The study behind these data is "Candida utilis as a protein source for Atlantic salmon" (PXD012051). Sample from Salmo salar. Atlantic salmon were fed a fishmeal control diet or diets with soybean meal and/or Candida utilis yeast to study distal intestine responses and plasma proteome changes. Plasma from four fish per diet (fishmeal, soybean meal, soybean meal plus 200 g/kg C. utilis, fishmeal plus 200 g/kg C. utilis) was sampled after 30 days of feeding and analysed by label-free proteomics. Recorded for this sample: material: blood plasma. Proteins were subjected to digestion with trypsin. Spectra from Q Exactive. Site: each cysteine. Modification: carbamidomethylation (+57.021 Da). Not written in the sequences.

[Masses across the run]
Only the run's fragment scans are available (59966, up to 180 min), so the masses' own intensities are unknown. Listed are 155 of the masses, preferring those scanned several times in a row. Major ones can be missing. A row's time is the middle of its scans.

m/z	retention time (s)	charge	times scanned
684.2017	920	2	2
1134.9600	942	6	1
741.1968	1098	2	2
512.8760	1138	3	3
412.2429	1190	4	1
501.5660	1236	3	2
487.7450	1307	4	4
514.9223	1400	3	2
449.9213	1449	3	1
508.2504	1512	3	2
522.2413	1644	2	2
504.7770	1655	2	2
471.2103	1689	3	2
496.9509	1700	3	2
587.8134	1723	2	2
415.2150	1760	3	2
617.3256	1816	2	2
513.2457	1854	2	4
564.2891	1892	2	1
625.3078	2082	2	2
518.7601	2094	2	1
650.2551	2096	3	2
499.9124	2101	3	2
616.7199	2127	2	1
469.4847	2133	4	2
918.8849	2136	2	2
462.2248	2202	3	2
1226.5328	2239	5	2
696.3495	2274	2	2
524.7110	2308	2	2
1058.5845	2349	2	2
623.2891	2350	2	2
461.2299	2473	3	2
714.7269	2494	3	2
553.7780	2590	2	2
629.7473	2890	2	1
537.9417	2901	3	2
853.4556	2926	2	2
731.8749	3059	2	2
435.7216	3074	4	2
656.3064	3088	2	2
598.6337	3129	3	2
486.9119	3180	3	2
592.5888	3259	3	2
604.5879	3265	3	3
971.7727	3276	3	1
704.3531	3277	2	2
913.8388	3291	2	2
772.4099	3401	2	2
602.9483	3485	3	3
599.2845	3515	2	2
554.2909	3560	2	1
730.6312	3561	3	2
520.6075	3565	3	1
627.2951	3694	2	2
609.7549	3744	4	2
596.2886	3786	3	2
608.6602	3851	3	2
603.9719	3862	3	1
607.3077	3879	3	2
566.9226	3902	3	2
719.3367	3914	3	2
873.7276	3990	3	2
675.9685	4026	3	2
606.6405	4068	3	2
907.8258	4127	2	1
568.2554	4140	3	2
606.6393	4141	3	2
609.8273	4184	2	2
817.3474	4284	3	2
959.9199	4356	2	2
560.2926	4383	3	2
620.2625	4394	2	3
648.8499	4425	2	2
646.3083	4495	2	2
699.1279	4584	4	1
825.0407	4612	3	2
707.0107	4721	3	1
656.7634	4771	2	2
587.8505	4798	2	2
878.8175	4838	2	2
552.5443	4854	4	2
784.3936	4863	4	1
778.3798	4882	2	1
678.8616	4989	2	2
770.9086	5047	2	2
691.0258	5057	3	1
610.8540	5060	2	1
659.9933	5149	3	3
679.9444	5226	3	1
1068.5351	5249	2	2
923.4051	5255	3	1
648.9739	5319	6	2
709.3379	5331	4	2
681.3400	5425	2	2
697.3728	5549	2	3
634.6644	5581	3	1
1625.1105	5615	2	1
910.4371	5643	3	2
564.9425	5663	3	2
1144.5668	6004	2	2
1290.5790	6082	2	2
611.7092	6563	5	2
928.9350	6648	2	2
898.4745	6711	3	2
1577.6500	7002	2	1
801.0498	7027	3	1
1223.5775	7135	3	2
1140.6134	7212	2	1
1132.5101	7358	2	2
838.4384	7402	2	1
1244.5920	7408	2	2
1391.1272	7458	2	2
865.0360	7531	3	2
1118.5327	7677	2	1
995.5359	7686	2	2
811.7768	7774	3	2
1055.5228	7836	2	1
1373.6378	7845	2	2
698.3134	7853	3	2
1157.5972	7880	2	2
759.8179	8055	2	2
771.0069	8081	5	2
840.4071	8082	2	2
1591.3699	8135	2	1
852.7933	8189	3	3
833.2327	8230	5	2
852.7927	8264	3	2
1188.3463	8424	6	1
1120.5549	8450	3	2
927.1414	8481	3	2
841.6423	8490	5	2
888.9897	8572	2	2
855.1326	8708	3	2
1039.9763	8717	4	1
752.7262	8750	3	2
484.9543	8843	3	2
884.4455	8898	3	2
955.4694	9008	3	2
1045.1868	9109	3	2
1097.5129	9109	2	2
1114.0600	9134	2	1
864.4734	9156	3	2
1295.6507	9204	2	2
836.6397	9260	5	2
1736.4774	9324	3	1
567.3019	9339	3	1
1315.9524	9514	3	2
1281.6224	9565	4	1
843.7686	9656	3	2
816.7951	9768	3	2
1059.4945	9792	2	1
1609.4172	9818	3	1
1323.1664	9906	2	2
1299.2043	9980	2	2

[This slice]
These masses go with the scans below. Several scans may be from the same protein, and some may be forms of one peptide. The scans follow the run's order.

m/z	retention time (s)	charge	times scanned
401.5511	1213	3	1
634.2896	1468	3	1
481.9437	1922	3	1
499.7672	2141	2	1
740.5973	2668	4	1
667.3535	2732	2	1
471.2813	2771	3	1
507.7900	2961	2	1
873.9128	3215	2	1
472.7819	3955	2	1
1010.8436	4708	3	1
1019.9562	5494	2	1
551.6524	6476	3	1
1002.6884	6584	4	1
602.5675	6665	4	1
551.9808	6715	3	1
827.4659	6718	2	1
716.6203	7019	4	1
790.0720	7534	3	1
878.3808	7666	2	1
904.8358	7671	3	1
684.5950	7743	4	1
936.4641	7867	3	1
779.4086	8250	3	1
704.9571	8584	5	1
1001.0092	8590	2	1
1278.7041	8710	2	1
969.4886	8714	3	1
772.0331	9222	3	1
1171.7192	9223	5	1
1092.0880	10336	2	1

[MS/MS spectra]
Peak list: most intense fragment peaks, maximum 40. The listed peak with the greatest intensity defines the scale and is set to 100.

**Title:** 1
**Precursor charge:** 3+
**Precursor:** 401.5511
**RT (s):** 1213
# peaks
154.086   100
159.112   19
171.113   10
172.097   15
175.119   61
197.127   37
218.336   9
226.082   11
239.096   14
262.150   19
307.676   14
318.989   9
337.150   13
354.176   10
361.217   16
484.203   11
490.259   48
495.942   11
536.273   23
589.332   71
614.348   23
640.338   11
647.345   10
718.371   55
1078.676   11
Sequence: IQDKEVEVSR - 0.99
Interpreted peaks:
175.119	y1
262.150	y2
361.217	y3
490.259	y4
536.273	y9-H2O 2+
589.332	y5
718.371	y6

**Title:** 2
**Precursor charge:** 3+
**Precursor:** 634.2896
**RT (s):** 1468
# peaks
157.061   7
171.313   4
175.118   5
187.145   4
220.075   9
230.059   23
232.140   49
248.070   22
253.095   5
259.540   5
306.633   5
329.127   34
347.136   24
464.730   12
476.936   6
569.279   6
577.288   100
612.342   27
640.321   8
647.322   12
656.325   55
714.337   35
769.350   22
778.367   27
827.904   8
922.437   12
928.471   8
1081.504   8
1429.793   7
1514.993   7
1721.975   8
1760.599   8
Sequence: CSVQDGTPGAP[Oxidation]GTPGRDGR - 0.30 / CSVQDGTPGAPGTP[Oxidation]GRDGR - 0.10
Same sequence; the site is what is uncertain.
Interpreted peaks, taking the likeliest candidate:
175.118	y1
220.075	a2
230.059	b2-H2O
232.140	y2
248.070	b2
329.127	b3-H2O
347.136	b3
464.730	y9 2+
577.288	y12 2+
640.321	y6-NH3
647.322	y14-H2O 2+
656.325	y14 2+
769.350	b16-NH3 2+
928.471	y9

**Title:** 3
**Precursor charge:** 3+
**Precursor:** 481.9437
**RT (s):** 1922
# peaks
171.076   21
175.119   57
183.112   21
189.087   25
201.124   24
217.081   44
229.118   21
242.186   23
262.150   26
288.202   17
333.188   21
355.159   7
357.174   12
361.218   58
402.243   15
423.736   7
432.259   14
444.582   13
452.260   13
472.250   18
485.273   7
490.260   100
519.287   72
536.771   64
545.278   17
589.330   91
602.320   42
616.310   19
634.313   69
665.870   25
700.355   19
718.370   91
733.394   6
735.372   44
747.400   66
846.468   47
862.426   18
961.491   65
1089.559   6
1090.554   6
Compared with scan 1, this peptide measures about 241.18 Da heavier. Shared peaks include scan 1's y1, y2, y3, y4, y5 and y6.
Sequence: LKIQDKEVEVSR - 0.99
Interpreted peaks:
175.119	y1
201.124	EV-CO internal
229.118	EV internal
242.186	b2
262.150	y2
357.174	IQD internal
361.218	y3
423.736	y7 2+
472.250	y4-H2O
485.273	KIQD internal
490.260	y4
536.771	y9-NH3 2+
545.278	y9 2+
589.330	y5
665.870	y11 2+
700.355	y6-H2O
718.370	y6
846.468	y7
961.491	y8
1089.559	y9
1090.554	y9 iso1

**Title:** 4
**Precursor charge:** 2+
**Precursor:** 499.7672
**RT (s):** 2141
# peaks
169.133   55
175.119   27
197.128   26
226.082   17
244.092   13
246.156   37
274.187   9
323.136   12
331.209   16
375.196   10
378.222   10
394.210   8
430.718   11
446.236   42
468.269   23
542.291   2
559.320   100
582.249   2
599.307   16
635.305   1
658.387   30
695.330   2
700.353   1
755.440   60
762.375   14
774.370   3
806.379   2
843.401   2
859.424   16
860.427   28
Sequence: ENPVIAEAR - 0.99
Interpreted peaks:
169.133	PV-CO internal
175.119	y1
197.128	PV internal
226.082	b2-H2O
244.092	b2
246.156	y2
323.136	b3-H2O
375.196	y3
378.222	y7 2+
446.236	y4
542.291	y5-NH3
559.320	y5
658.387	y6
755.440	y7
Another precursor seems to contribute: VKEDYPYMHGVR, 3+, precursor 498.58. Ions: y2 274.187, y3 331.209, y4 468.269, y5 599.307, b5 635.305, y6 762.375, y7 859.424

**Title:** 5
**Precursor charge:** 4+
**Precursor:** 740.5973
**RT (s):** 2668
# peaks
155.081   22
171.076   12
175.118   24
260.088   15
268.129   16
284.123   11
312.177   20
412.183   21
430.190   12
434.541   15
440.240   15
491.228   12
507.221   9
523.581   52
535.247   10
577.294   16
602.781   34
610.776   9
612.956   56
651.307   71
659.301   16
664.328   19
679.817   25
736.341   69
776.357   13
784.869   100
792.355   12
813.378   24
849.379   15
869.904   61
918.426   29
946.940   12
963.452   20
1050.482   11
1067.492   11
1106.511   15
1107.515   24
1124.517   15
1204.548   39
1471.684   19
Sequence: GLSGDLGPEGPSGPP[Oxidation]GPP[Oxidation]GPPGSGGGQSHQHR - 0.90
Interpreted peaks:
155.081	GP internal
171.076	P[Oxidation]G internal
175.118	y1
260.088	SGD internal
268.129	GPP[Oxidation] internal
284.123	GPE internal
312.177	y2
412.183	b5-H2O
430.190	b5
434.541	y13 3+
440.240	y3
491.228	y15 3+
523.581	y16 3+
535.247	PP[Oxidation]GPP[Oxidation]G internal
577.294	y4
602.781	y12 2+
651.307	y13 2+
664.328	y5
679.817	y14 2+
736.341	y15 2+
776.357	y16-NH3 2+
784.869	y16 2+
813.378	y17 2+
869.904	y18 2+
918.426	y19 2+
946.940	y20 2+
963.452	y9
1050.482	y10
1067.492	b12
1106.511	b13-H2O
1124.517	b13
1204.548	y12
1471.684	y15

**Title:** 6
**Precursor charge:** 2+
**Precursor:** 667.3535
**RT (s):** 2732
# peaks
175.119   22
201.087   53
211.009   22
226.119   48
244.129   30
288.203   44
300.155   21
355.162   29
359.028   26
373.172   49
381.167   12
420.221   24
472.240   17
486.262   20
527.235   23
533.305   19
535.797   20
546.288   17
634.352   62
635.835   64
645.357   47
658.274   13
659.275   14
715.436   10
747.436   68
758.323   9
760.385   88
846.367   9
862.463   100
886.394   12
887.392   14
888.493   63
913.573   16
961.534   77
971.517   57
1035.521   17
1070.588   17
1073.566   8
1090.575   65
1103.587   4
Sequence: DKEVDITIGSTR - 0.99
Interpreted peaks:
175.119	y1
226.119	b2-H2O
244.129	b2
355.162	b3-H2O
373.172	b3
420.221	y4
472.240	b4
533.305	y5
634.352	y6
747.436	y7
862.463	y8
961.534	y9
1090.575	y10

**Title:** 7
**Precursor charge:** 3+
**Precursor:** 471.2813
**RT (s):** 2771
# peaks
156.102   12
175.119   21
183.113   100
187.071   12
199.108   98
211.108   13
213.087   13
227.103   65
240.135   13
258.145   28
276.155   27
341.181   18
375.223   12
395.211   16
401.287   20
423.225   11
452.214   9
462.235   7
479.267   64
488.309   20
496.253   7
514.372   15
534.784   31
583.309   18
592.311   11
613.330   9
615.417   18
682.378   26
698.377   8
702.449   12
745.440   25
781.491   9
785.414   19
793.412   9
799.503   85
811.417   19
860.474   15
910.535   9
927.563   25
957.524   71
Sequence: VGEAKQPSTILLR - 0.99
Interpreted peaks:
175.119	y1
258.145	a3
401.287	y3
514.372	y4
613.330	b6
615.417	y5
702.449	y6
781.491	y7-H2O
799.503	y7
910.535	y8-NH3
927.563	y8

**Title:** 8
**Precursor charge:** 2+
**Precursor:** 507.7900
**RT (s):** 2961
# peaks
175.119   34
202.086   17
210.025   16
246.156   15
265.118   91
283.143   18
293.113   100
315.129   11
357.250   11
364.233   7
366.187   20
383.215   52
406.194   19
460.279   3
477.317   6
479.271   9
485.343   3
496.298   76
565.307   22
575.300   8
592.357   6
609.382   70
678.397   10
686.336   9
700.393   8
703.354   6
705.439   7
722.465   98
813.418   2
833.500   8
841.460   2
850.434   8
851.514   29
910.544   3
Sequence: YELLIHAR - 0.99
Interpreted peaks:
175.119	y1
246.156	y2
265.118	a2
293.113	b2
364.233	LIH internal
366.187	y3-NH3
383.215	y3
406.194	b3
477.317	LLIH internal
479.271	y4-NH3
496.298	y4
592.357	y5-NH3
609.382	y5
705.439	y6-NH3
722.465	y6
833.500	y7-H2O
851.514	y7

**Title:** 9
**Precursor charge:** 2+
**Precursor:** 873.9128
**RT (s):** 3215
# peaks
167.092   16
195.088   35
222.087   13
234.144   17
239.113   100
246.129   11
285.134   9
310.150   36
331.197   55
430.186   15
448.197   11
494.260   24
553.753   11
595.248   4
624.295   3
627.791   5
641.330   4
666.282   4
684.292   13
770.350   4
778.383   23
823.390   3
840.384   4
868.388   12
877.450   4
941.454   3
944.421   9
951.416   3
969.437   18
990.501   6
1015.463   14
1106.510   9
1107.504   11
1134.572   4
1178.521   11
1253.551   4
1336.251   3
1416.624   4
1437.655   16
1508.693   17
Sequence: THASSEAWVHFYPSK - 0.99
Interpreted peaks:
234.144	y2
239.113	b2
285.134	HF internal
310.150	b3
331.197	y3
448.197	HFY internal
494.260	y4
553.753	b10 2+
595.248	b6-H2O
624.295	y5-NH3
641.330	y5
666.282	b7-H2O
684.292	b7
778.383	y6
823.390	y14 2+
877.450	y7
951.416	b9-H2O
969.437	b9
1106.510	b10
1107.504	b10 iso1
1134.572	y9
1253.551	b11
1416.624	b12
1508.693	y13

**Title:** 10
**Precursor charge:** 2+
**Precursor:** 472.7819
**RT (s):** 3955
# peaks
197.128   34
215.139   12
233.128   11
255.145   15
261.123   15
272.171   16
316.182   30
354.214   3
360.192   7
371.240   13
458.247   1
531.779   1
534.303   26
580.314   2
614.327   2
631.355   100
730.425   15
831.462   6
Sequence: LTVPYVPR - 0.99
Interpreted peaks:
197.128	b2-H2O
215.139	b2
233.128	PY-CO internal
255.145	y2-NH3
261.123	PY internal
272.171	y2
316.182	y5 2+
354.214	y3-NH3
360.192	VPY internal
371.240	y3
534.303	y4
614.327	y5-NH3
631.355	y5
730.425	y6

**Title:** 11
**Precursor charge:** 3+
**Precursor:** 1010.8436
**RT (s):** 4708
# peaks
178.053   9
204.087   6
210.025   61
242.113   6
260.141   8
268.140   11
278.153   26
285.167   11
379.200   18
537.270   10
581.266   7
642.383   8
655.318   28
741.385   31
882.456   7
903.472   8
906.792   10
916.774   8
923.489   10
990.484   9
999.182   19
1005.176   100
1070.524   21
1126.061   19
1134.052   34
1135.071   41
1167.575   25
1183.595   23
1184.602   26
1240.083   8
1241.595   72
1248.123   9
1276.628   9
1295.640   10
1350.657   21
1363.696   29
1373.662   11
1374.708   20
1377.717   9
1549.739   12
Sequence: QRPTGDNIMGIAARPPVAYEEVQGTTMK - 0.90
Interpreted peaks:
260.141	y2-H2O
268.140	b2-NH3
278.153	y2
285.167	b2
379.200	y3
537.270	y5
655.318	b6
741.385	b14 2+
882.456	b8
923.489	b18 2+
1005.176	prec-NH3 3+
1070.524	b10
1134.052	b21 2+
1183.595	b11
1184.602	b11 iso1
1373.662	y26 2+
1549.739	y14

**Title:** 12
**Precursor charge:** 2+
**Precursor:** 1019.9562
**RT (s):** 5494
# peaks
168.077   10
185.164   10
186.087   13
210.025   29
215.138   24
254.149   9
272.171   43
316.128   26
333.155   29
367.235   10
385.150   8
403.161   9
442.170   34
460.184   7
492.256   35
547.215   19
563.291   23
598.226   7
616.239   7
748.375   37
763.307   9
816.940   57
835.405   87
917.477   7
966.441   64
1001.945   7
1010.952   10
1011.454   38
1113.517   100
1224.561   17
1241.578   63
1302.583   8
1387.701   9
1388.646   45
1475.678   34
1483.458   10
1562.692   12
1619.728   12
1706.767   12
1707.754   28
Sequence: QGFSGSSFQFMSGQAGYPR - 0.99
Interpreted peaks:
168.077	b2-H2O
186.087	b2
272.171	y2
316.128	b3-NH3
333.155	b3
403.161	b4-NH3
460.184	b5-NH3
492.256	y4
547.215	b6-NH3
563.291	y5
748.375	y7
835.405	y8
966.441	y9
1010.952	prec-H2O 2+
1011.454	prec-NH3 2+
1113.517	y10
1224.561	y11-NH3
1241.578	y11
1388.646	y12
1475.678	y13
1562.692	y14
1619.728	y15
1706.767	y16

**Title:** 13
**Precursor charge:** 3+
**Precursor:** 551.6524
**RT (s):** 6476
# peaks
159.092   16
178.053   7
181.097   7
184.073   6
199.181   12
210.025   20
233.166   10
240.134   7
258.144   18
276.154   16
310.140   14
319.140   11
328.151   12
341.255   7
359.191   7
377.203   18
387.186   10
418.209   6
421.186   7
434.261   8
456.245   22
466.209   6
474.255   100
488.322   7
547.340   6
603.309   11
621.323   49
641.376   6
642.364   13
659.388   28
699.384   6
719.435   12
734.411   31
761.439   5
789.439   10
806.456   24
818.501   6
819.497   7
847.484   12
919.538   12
Sequence: KIVFNGFLLFPTEK - 0.99
Interpreted peaks:
258.144	y2-H2O
276.154	y2
310.140	PTE-H2O internal
319.140	FNG internal
328.151	PTE internal
341.255	b3
359.191	y3-H2O
377.203	y3
418.209	VFNG internal
456.245	y4-H2O
466.209	FNGF internal
474.255	y4
488.322	b4
603.309	y5-H2O
621.323	y5
641.376	b6-H2O
642.364	b6-NH3
659.388	b6
734.411	y6
806.456	b7
847.484	y7
919.538	b8

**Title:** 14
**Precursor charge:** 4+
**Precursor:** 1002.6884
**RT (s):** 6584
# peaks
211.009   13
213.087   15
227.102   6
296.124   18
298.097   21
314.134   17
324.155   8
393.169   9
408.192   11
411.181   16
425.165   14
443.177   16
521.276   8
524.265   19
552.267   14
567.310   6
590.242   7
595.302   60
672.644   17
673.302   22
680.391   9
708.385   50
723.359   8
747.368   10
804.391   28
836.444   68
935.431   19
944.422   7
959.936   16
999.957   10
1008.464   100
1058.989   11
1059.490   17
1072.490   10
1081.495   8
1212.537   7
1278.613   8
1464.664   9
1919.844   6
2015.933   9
Sequence: not identified

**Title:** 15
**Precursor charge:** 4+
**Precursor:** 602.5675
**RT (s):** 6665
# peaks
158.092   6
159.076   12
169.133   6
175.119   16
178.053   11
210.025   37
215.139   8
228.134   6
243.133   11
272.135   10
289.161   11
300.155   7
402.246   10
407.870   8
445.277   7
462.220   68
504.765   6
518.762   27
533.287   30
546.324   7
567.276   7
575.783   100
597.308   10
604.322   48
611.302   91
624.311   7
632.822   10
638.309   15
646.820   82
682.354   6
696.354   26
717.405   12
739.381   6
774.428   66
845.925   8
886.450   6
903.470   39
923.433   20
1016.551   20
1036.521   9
Sequence: HIRDGGATDINAAVLEGIAMLNR - 0.99
Interpreted peaks:
158.092	y1-NH3
175.119	y1
215.139	LE-CO internal
228.134	IN internal
243.133	LE internal
272.135	y2-NH3
289.161	y2
300.155	LEG internal
402.246	y3
407.870	b12 3+
462.220	b9 2+
518.762	b10 2+
533.287	y4
567.276	b11-NH3 2+
575.783	b11 2+
604.322	y5
611.302	b12 2+
638.309	b13-NH3 2+
646.820	b13 2+
696.354	b14 2+
717.405	y6
774.428	y7
845.925	b17 2+
886.450	y8-NH3
903.470	y8
923.433	b9
1016.551	y9
1036.521	b10

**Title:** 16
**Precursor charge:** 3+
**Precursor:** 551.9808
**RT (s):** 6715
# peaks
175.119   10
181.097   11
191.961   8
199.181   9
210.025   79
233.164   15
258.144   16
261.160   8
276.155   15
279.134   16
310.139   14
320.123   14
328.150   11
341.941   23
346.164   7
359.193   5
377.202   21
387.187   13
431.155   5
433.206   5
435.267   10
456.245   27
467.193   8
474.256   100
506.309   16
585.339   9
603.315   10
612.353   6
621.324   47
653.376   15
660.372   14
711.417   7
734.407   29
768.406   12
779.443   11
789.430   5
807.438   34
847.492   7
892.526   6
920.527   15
Relative to scan 13, this peptide measures about 0.99 Da heavier. Shared peaks include scan 13's y2, y3, y4, y5, y6 and y7. Moved by the same mass: scan 13's b6 to 660.372, b7 to 807.438, b8 to 920.527.
Sequence: KIVFN[Deamidated]GFLLFPTEK - 0.90
Interpreted peaks:
233.164	FL-CO internal
258.144	y2-H2O
261.160	FL internal
276.155	y2
310.139	PTE-H2O internal
320.123	FN[Deamidated]G internal
328.150	PTE internal
359.193	y3-H2O
377.202	y3
433.206	N[Deamidated]GFL internal
456.245	y4-H2O
467.193	FN[Deamidated]GF internal
474.256	y4
585.339	b5-H2O
603.315	y5-H2O
621.324	y5
660.372	b6
734.407	y6
779.443	a7
789.430	b7-H2O
807.438	b7
847.492	y7
892.526	a8
920.527	b8

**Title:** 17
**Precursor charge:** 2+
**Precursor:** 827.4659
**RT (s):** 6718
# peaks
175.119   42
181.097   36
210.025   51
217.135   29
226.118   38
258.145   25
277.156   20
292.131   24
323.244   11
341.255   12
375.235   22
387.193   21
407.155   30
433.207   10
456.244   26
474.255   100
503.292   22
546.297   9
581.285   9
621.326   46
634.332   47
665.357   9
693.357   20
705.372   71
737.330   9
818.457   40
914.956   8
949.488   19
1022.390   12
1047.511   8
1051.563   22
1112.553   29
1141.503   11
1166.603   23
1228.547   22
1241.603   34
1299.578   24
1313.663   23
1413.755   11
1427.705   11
Against scan 13, the neutral mass is about 0.98 Da heavier. Shared peaks include scan 13's b3, y4 and y5.
Sequence: KIVFN[Deamidated]GFLLFPTEK - 0.90
Interpreted peaks:
258.145	y2-H2O
323.244	b3-H2O
341.255	b3
433.207	N[Deamidated]GFL internal
456.244	y4-H2O
474.255	y4
621.326	y5
818.457	prec-H2O 2+
1051.563	y9
1166.603	y10
1313.663	y11

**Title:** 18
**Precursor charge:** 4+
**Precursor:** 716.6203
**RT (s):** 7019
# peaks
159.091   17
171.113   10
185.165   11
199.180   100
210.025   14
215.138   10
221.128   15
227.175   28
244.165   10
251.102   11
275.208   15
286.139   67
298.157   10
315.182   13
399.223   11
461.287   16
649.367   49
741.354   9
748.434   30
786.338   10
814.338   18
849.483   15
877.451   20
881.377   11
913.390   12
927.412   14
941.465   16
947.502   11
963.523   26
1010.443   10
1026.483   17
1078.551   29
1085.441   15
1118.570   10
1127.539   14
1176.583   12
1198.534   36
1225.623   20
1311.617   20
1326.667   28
Sequence: ILGDLVEDDHFGLITFDNTVSTWKK - 0.99
Interpreted peaks:
159.091	imm W
171.113	LG internal
199.180	a2
215.138	IT internal
227.175	b2
275.208	y2
286.139	LGD internal
315.182	WK internal
399.223	b4
461.287	y3
649.367	y5
748.434	y6
849.483	y7
947.502	y16 2+
963.523	y8
1078.551	y9
1176.583	y20 2+
1225.623	y10
1311.617	b12
1326.667	y11

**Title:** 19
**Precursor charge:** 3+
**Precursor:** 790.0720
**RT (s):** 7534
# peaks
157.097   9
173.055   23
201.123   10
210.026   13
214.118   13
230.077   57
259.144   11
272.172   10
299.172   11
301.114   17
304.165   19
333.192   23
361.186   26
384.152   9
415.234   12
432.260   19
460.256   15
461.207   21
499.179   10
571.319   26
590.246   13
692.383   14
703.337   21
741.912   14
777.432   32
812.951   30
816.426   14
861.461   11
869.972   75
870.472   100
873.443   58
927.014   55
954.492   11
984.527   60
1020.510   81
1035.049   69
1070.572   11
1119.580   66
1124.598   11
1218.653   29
Sequence: DGGATDINAAVLEGIAMLNRNPR - 0.90
Interpreted peaks:
173.055	b2
230.077	b3
272.172	y2
299.172	INA internal
301.114	b4
384.152	b5-H2O
499.179	b6-H2O
571.319	y10 2+
692.383	y12 2+
741.912	y13 2+
777.432	y14 2+
812.951	y15 2+
861.461	y16-NH3 2+
869.972	y16 2+
870.472	y16 2+ iso1
954.492	y8-NH3
1124.598	y10-NH3
Another precursor seems to contribute: GVGFVVFGLIEGNDR, 2+, precursor 789.92. Ions: b2 157.097, b3 214.118, b4 361.186, b5 460.256, y4 461.207, y6 703.337, y7 816.426, y8 873.443, y9 1020.510, y10 1119.580, y11 1218.653

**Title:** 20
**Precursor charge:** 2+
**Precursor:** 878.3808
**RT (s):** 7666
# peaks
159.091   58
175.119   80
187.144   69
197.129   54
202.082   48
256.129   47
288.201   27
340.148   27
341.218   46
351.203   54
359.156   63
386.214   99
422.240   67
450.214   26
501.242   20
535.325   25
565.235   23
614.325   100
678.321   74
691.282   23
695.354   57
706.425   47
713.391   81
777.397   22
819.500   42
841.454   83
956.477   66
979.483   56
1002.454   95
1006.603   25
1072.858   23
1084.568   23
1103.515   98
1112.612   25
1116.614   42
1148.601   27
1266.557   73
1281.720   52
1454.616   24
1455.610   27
Sequence: DGIGM[Oxidation]YTCFCLAGFK - 0.99
Interpreted peaks:
351.203	y3
422.240	y4
535.325	y5
678.321	y6-NH3
695.354	y6
1002.454	y8
1266.557	y10

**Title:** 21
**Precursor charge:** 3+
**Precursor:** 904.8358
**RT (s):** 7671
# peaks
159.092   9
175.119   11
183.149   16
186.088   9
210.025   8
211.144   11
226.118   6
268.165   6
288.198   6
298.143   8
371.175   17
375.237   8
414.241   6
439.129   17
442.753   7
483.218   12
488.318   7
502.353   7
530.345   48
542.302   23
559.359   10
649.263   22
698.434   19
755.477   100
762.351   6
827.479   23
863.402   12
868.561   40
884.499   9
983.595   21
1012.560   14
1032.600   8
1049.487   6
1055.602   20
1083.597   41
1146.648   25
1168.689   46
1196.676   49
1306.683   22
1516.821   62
Sequence: RFLLPAEGQALPLCYDIPVALSLR - 0.99
Interpreted peaks:
175.119	y1
183.149	LP-CO internal
186.088	GQ internal
211.144	LP internal
268.165	PVA internal
371.175	PLC internal
375.237	y3
414.241	b7 2+
439.129	CYD internal
442.753	b8 2+
483.218	PAEGQ internal
488.318	y4
502.353	a4
530.345	b4
542.302	b10 2+
559.359	y5
649.263	PLCYD internal
698.434	b6
755.477	y7
762.351	PLCYDI internal
827.479	b7
868.561	y8
884.499	b8
983.595	y9
1012.560	b9
1055.602	a10
1083.597	b10
1146.648	y10
1168.689	a11
1196.676	b11
1306.683	y11
1516.821	y13

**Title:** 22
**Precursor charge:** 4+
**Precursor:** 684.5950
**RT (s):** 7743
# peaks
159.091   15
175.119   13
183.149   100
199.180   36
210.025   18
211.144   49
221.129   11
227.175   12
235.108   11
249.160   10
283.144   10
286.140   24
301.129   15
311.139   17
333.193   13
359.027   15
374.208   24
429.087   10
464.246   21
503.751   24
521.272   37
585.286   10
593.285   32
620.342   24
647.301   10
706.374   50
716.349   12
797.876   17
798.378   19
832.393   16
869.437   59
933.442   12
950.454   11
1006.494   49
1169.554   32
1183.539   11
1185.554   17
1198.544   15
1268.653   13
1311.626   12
Against scan 18, this peptide measures about 128.10 Da lighter. Recurring here: that scan's b2 and b12. Moved by the same mass: scan 18's y3 to 333.193 (y2 here), y5 to 521.272 (y4 here), y6 to 620.342 (y5 here), y9 to 950.454 (y8 here).
Sequence: ILGDLVEDDHFGLITFDNTVSTWK - 0.90
Interpreted peaks:
159.091	imm W
199.180	a2
227.175	b2
286.140	LGD internal
333.193	y2
521.272	y4
620.342	y5
933.442	y8-NH3
950.454	y8
1311.626	b12

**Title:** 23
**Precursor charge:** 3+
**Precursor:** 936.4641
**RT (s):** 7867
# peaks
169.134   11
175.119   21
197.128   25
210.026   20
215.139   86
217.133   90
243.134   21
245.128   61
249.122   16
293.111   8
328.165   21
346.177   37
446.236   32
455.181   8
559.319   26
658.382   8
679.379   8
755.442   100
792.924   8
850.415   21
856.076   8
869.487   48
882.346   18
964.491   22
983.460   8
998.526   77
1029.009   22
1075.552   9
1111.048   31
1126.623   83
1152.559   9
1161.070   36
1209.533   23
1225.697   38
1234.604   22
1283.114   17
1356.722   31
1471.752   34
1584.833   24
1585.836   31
Compared with scan 4, the neutral mass is about 1808.85 Da heavier. Recurring here: that scan's y1, y4, y5, y6 and y7.
Sequence: EIPFTYEEDVLDMVKENPVIAEAR - 0.99
Interpreted peaks:
169.134	PV-CO internal
175.119	y1
197.128	PV internal
215.139	a2
217.133	PF-CO internal
243.134	b2
245.128	PF internal
249.122	FT internal
293.111	YE internal
328.165	PFT-H2O internal
346.177	PFT internal
446.236	y4
559.319	y5
658.382	y6
755.442	y7
792.924	y14 2+
869.487	y8
964.491	y17 2+
998.526	y9
1029.009	y18 2+
1126.623	y10
1152.559	y20-NH3 2+
1161.070	y20 2+
1225.697	y11
1234.604	y21 2+
1283.114	y22 2+
1356.722	y12
1471.752	y13
1584.833	y14
1585.836	y14 iso1

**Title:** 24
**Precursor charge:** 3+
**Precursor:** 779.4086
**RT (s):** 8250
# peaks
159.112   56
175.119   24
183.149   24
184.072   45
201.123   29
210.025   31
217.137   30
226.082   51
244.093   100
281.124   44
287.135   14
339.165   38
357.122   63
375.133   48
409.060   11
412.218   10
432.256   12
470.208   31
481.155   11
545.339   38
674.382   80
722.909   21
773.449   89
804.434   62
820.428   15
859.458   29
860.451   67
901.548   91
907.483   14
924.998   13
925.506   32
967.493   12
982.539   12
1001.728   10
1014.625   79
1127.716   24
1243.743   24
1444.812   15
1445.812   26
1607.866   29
Sequence: ENMLLQYSDDIIKVELGSLR - 0.99
Interpreted peaks:
175.119	y1
201.123	SL internal
226.082	b2-H2O
244.093	b2
357.122	b3-H2O
375.133	b3
432.256	y4
470.208	b4-H2O
481.155	YSDD internal
545.339	y5
674.382	y6
722.909	y13 2+
773.449	y7
804.434	y14 2+
859.458	y15-H2O 2+
901.548	y8
924.998	y16 2+
1014.625	y9
1127.716	y10
1444.812	y13
1445.812	y13 iso1
1607.866	y14

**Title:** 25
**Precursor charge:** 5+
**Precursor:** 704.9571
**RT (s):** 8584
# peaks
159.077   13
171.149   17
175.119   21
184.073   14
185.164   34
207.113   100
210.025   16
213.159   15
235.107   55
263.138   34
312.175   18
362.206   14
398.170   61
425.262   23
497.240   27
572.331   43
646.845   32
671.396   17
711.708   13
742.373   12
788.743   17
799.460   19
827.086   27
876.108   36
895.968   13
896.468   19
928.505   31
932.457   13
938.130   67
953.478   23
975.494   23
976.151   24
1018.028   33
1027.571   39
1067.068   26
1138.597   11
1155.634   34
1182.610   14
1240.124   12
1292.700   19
Sequence: SFYVVLGEFDTEVKDGQEAIHQVEQVFIHR via the M+1 peak - 0.80
Interpreted peaks:
175.119	y1
185.164	VL-CO internal
207.113	a2
213.159	VL internal
235.107	b2
263.138	YV internal
312.175	y2
362.206	YVV internal
398.170	b3
425.262	y3
497.240	b4
572.331	y4
646.845	y10 2+
671.396	y5
711.708	y18 3+
799.460	y6
895.968	y15 2+
896.468	y15 2+ iso1
928.505	y7
953.478	y16 2+
975.494	y25 3+
1027.571	y8
1067.068	y18 2+
1138.597	y9-NH3
1155.634	y9
1292.700	y10

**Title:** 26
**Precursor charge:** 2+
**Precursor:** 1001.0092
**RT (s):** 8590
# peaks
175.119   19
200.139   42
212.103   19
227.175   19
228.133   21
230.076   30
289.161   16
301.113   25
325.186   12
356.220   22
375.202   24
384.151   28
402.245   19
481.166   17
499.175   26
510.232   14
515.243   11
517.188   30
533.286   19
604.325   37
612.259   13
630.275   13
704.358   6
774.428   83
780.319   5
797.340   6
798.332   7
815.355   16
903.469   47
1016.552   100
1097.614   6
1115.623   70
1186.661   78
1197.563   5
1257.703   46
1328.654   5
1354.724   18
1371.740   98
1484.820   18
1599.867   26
Against scan 15, the neutral mass is about 406.24 Da lighter. Shared peaks include scan 15's y1, y2, y3, y4, y5, y7, y8 and y9. Moved by the same mass: scan 15's b9 to 517.188 (b6 here), b10 to 630.275 (b7 here).
Sequence: DGGATDINAAVLEGIAMLNR - 0.99
Interpreted peaks:
175.119	y1
200.139	IN-CO internal
228.133	IN internal
230.076	b3
289.161	y2
301.113	b4
384.151	b5-H2O
402.245	y3
499.175	b6-H2O
517.188	b6
533.286	y4
604.325	y5
612.259	b7-H2O
630.275	b7
774.428	y7
797.340	b9-H2O
798.332	b9-NH3
815.355	b9
903.469	y8
1016.552	y9
1097.614	y10-H2O
1115.623	y10
1186.661	y11
1257.703	y12
1354.724	y13-NH3
1371.740	y13
1484.820	y14
1599.867	y15

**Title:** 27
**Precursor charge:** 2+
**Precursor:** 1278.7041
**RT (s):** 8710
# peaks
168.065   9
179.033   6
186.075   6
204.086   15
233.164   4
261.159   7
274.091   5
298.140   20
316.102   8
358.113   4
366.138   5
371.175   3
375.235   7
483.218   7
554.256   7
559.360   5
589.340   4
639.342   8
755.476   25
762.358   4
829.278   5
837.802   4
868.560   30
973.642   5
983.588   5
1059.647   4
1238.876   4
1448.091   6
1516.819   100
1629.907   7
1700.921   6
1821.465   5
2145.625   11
Compared with scan 21, the neutral mass is about 156.09 Da lighter. Shared peaks include that scan's y3, y5, y7, y8, y9 and y13.
Sequence: FLLPAEGQALPLCYDIPVALSLR - 0.90
Interpreted peaks:
233.164	a2
261.159	b2
298.140	PAE internal
371.175	PLC internal
375.235	y3
483.218	PAEGQ internal
554.256	PAEGQA internal
559.360	y5
755.476	y7
868.560	y8
983.588	y9
1516.819	y13
1629.907	y14

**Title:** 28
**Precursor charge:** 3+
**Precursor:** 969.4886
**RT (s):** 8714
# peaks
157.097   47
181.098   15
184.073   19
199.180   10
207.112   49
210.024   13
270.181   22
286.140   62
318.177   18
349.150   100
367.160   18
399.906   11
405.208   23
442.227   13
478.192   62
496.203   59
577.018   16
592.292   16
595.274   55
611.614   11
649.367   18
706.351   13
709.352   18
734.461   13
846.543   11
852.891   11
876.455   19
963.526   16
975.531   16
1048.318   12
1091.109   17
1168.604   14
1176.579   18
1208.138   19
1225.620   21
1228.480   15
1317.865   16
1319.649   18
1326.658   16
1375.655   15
Sequence: [Carbamyl]-ILGDLVEDDHFGLITFDNTVSTWKK - 0.35
Interpreted peaks:
157.097	b1
270.181	b2
442.227	b4
649.367	y5
963.526	y8
1176.579	y20 2+
1225.620	y10
1326.658	y11

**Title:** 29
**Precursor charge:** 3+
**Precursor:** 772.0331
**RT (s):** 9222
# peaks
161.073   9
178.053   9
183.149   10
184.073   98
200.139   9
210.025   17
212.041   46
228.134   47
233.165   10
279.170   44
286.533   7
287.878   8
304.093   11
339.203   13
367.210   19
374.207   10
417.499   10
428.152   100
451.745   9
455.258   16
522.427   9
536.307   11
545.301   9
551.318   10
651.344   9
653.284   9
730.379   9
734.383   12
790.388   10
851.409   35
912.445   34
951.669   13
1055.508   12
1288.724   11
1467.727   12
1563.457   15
Sequence: FPLYCLGFGMDVNFDFLEK via the M+2 peak - 0.90
Interpreted peaks:
536.307	y4
651.344	y5
851.409	b7
912.445	y7
1055.508	b9

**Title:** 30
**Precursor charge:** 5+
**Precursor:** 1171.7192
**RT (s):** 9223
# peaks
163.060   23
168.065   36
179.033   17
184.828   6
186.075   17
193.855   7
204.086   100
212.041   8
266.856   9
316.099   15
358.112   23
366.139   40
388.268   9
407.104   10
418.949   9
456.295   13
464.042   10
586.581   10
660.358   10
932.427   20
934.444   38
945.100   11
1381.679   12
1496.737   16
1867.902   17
Sequence: no confident match

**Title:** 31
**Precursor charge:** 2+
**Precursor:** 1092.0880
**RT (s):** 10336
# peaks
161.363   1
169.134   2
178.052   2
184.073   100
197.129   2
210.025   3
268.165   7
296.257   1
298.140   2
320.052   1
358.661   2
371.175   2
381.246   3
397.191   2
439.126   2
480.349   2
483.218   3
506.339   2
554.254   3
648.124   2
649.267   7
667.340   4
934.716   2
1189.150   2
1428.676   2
Sequence: PAEGQALPLCYDIPVALSLR - 0.70
Interpreted peaks:
298.140	b3
483.218	b5
554.254	b6
667.340	b7
1428.676	b13

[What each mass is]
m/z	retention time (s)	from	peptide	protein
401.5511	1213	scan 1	IQDKEVEVSR	Inter-alpha-trypsin inhibitor heavy chain H3 isoform X1 (A0A1S3P657)
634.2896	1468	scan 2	CSVQDGTPGAP[Oxidation]GTPGRDGR (only a guess)	C1QC, if the peptide is right
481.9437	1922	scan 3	LKIQDKEVEVSR	Inter-alpha-trypsin inhibitor heavy chain H3 isoform X1 (A0A1S3P657)
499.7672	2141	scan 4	ENPVIAEAR	f10
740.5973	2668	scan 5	GLSGDLGPEGPSGPP[Oxidation]GPP[Oxidation]GPPGSGGGQSHQHR	C1QC
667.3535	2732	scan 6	DKEVDITIGSTR	Inter-alpha-trypsin inhibitor heavy chain H3 isoform X1 (A0A1S3P657)
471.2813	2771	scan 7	VGEAKQPSTILLR	f10
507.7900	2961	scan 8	YELLIHAR	Inter-alpha-trypsin inhibitor heavy chain H3 isoform X1 (A0A1S3P657)
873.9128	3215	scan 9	THASSEAWVHFYPSK	Inter-alpha-trypsin inhibitor heavy chain H3 isoform X1 (A0A1S3P657)
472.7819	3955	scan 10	LTVPYVPR	f10
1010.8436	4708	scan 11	QRPTGDNIMGIAARPPVAYEEVQGTTMK	Inter-alpha-trypsin inhibitor heavy chain H3 isoform X1 (A0A1S3P657)
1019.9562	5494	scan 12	QGFSGSSFQFMSGQAGYPR	Inter-alpha-trypsin inhibitor heavy chain H3 isoform X1 (A0A1S3P657)
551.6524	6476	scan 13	KIVFNGFLLFPTEK	C1QC
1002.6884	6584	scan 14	unknown	-
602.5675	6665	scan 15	HIRDGGATDINAAVLEGIAMLNR	Inter-alpha-trypsin inhibitor heavy chain H3 isoform X1 (A0A1S3P657)
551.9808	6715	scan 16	KIVFN[Deamidated]GFLLFPTEK	C1QC
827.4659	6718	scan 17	KIVFN[Deamidated]GFLLFPTEK	C1QC
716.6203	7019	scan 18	ILGDLVEDDHFGLITFDNTVSTWKK	Inter-alpha-trypsin inhibitor heavy chain H3 isoform X1 (A0A1S3P657)
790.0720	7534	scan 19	DGGATDINAAVLEGIAMLNRNPR	Inter-alpha-trypsin inhibitor heavy chain H3 isoform X1 (A0A1S3P657)
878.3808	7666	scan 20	DGIGM[Oxidation]YTCFCLAGFK	f10
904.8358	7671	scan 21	RFLLPAEGQALPLCYDIPVALSLR	Inter-alpha-trypsin inhibitor heavy chain H3 isoform X1 (A0A1S3P657)
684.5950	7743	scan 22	ILGDLVEDDHFGLITFDNTVSTWK	Inter-alpha-trypsin inhibitor heavy chain H3 isoform X1 (A0A1S3P657)
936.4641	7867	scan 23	EIPFTYEEDVLDMVKENPVIAEAR	f10
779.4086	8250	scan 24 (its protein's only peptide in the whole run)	ENMLLQYSDDIIKVELGSLR	Pentraxin-related protein PTX3 (A0A1S3T2H8) (rests on one peptide)
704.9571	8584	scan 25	SFYVVLGEFDTEVKDGQEAIHQVEQVFIHR via the M+1 peak (uncertain)	f10, if the peptide is right
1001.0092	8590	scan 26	DGGATDINAAVLEGIAMLNR	Inter-alpha-trypsin inhibitor heavy chain H3 isoform X1 (A0A1S3P657)
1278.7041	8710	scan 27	FLLPAEGQALPLCYDIPVALSLR	Inter-alpha-trypsin inhibitor heavy chain H3 isoform X1 (A0A1S3P657)
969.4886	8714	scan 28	[Carbamyl]-ILGDLVEDDHFGLITFDNTVSTWKK (only a guess)	Inter-alpha-trypsin inhibitor heavy chain H3 isoform X1 (A0A1S3P657), if the peptide is right
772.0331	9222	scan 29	FPLYCLGFGMDVNFDFLEK via the M+2 peak	Inter-alpha-trypsin inhibitor heavy chain H3 isoform X1 (A0A1S3P657)
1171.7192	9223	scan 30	unknown	-
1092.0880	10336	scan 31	PAEGQALPLCYDIPVALSLR (uncertain)	Inter-alpha-trypsin inhibitor heavy chain H3 isoform X1 (A0A1S3P657), if the peptide is right

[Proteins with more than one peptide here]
- Scans 1, 3, 6, 8, 9, 11, 12, 15, 18, 19, 21, 22, 26, 27 and 29: 15 peptides of Inter-alpha-trypsin inhibitor heavy chain H3 isoform X1 (LOC106583443, A0A1S3P657). These scans cover residues 154-161, 202-216, 297-321, 340-365, 402-420, 602-620, 726-749, 822-833 and 853-892 of its 929 residues. Scans 28 and 31 may belong here too.
- Scans 4, 7, 10, 20 and 23: 5 peptides of coagulation factor Xa (f10, A0A1S3MXE9). These scans cover residues 100-114, 209-232 and 369-389 of its 493 residues. Scan 25 may belong here too.
- Scans 5, 13, 16 and 17: 2 peptides of Complement C1q subcomponent subunit C (C1QC, B5X3K9). These scans cover residues 82-113 and 234-247 of its 247 residues. Scan 2 may belong here too.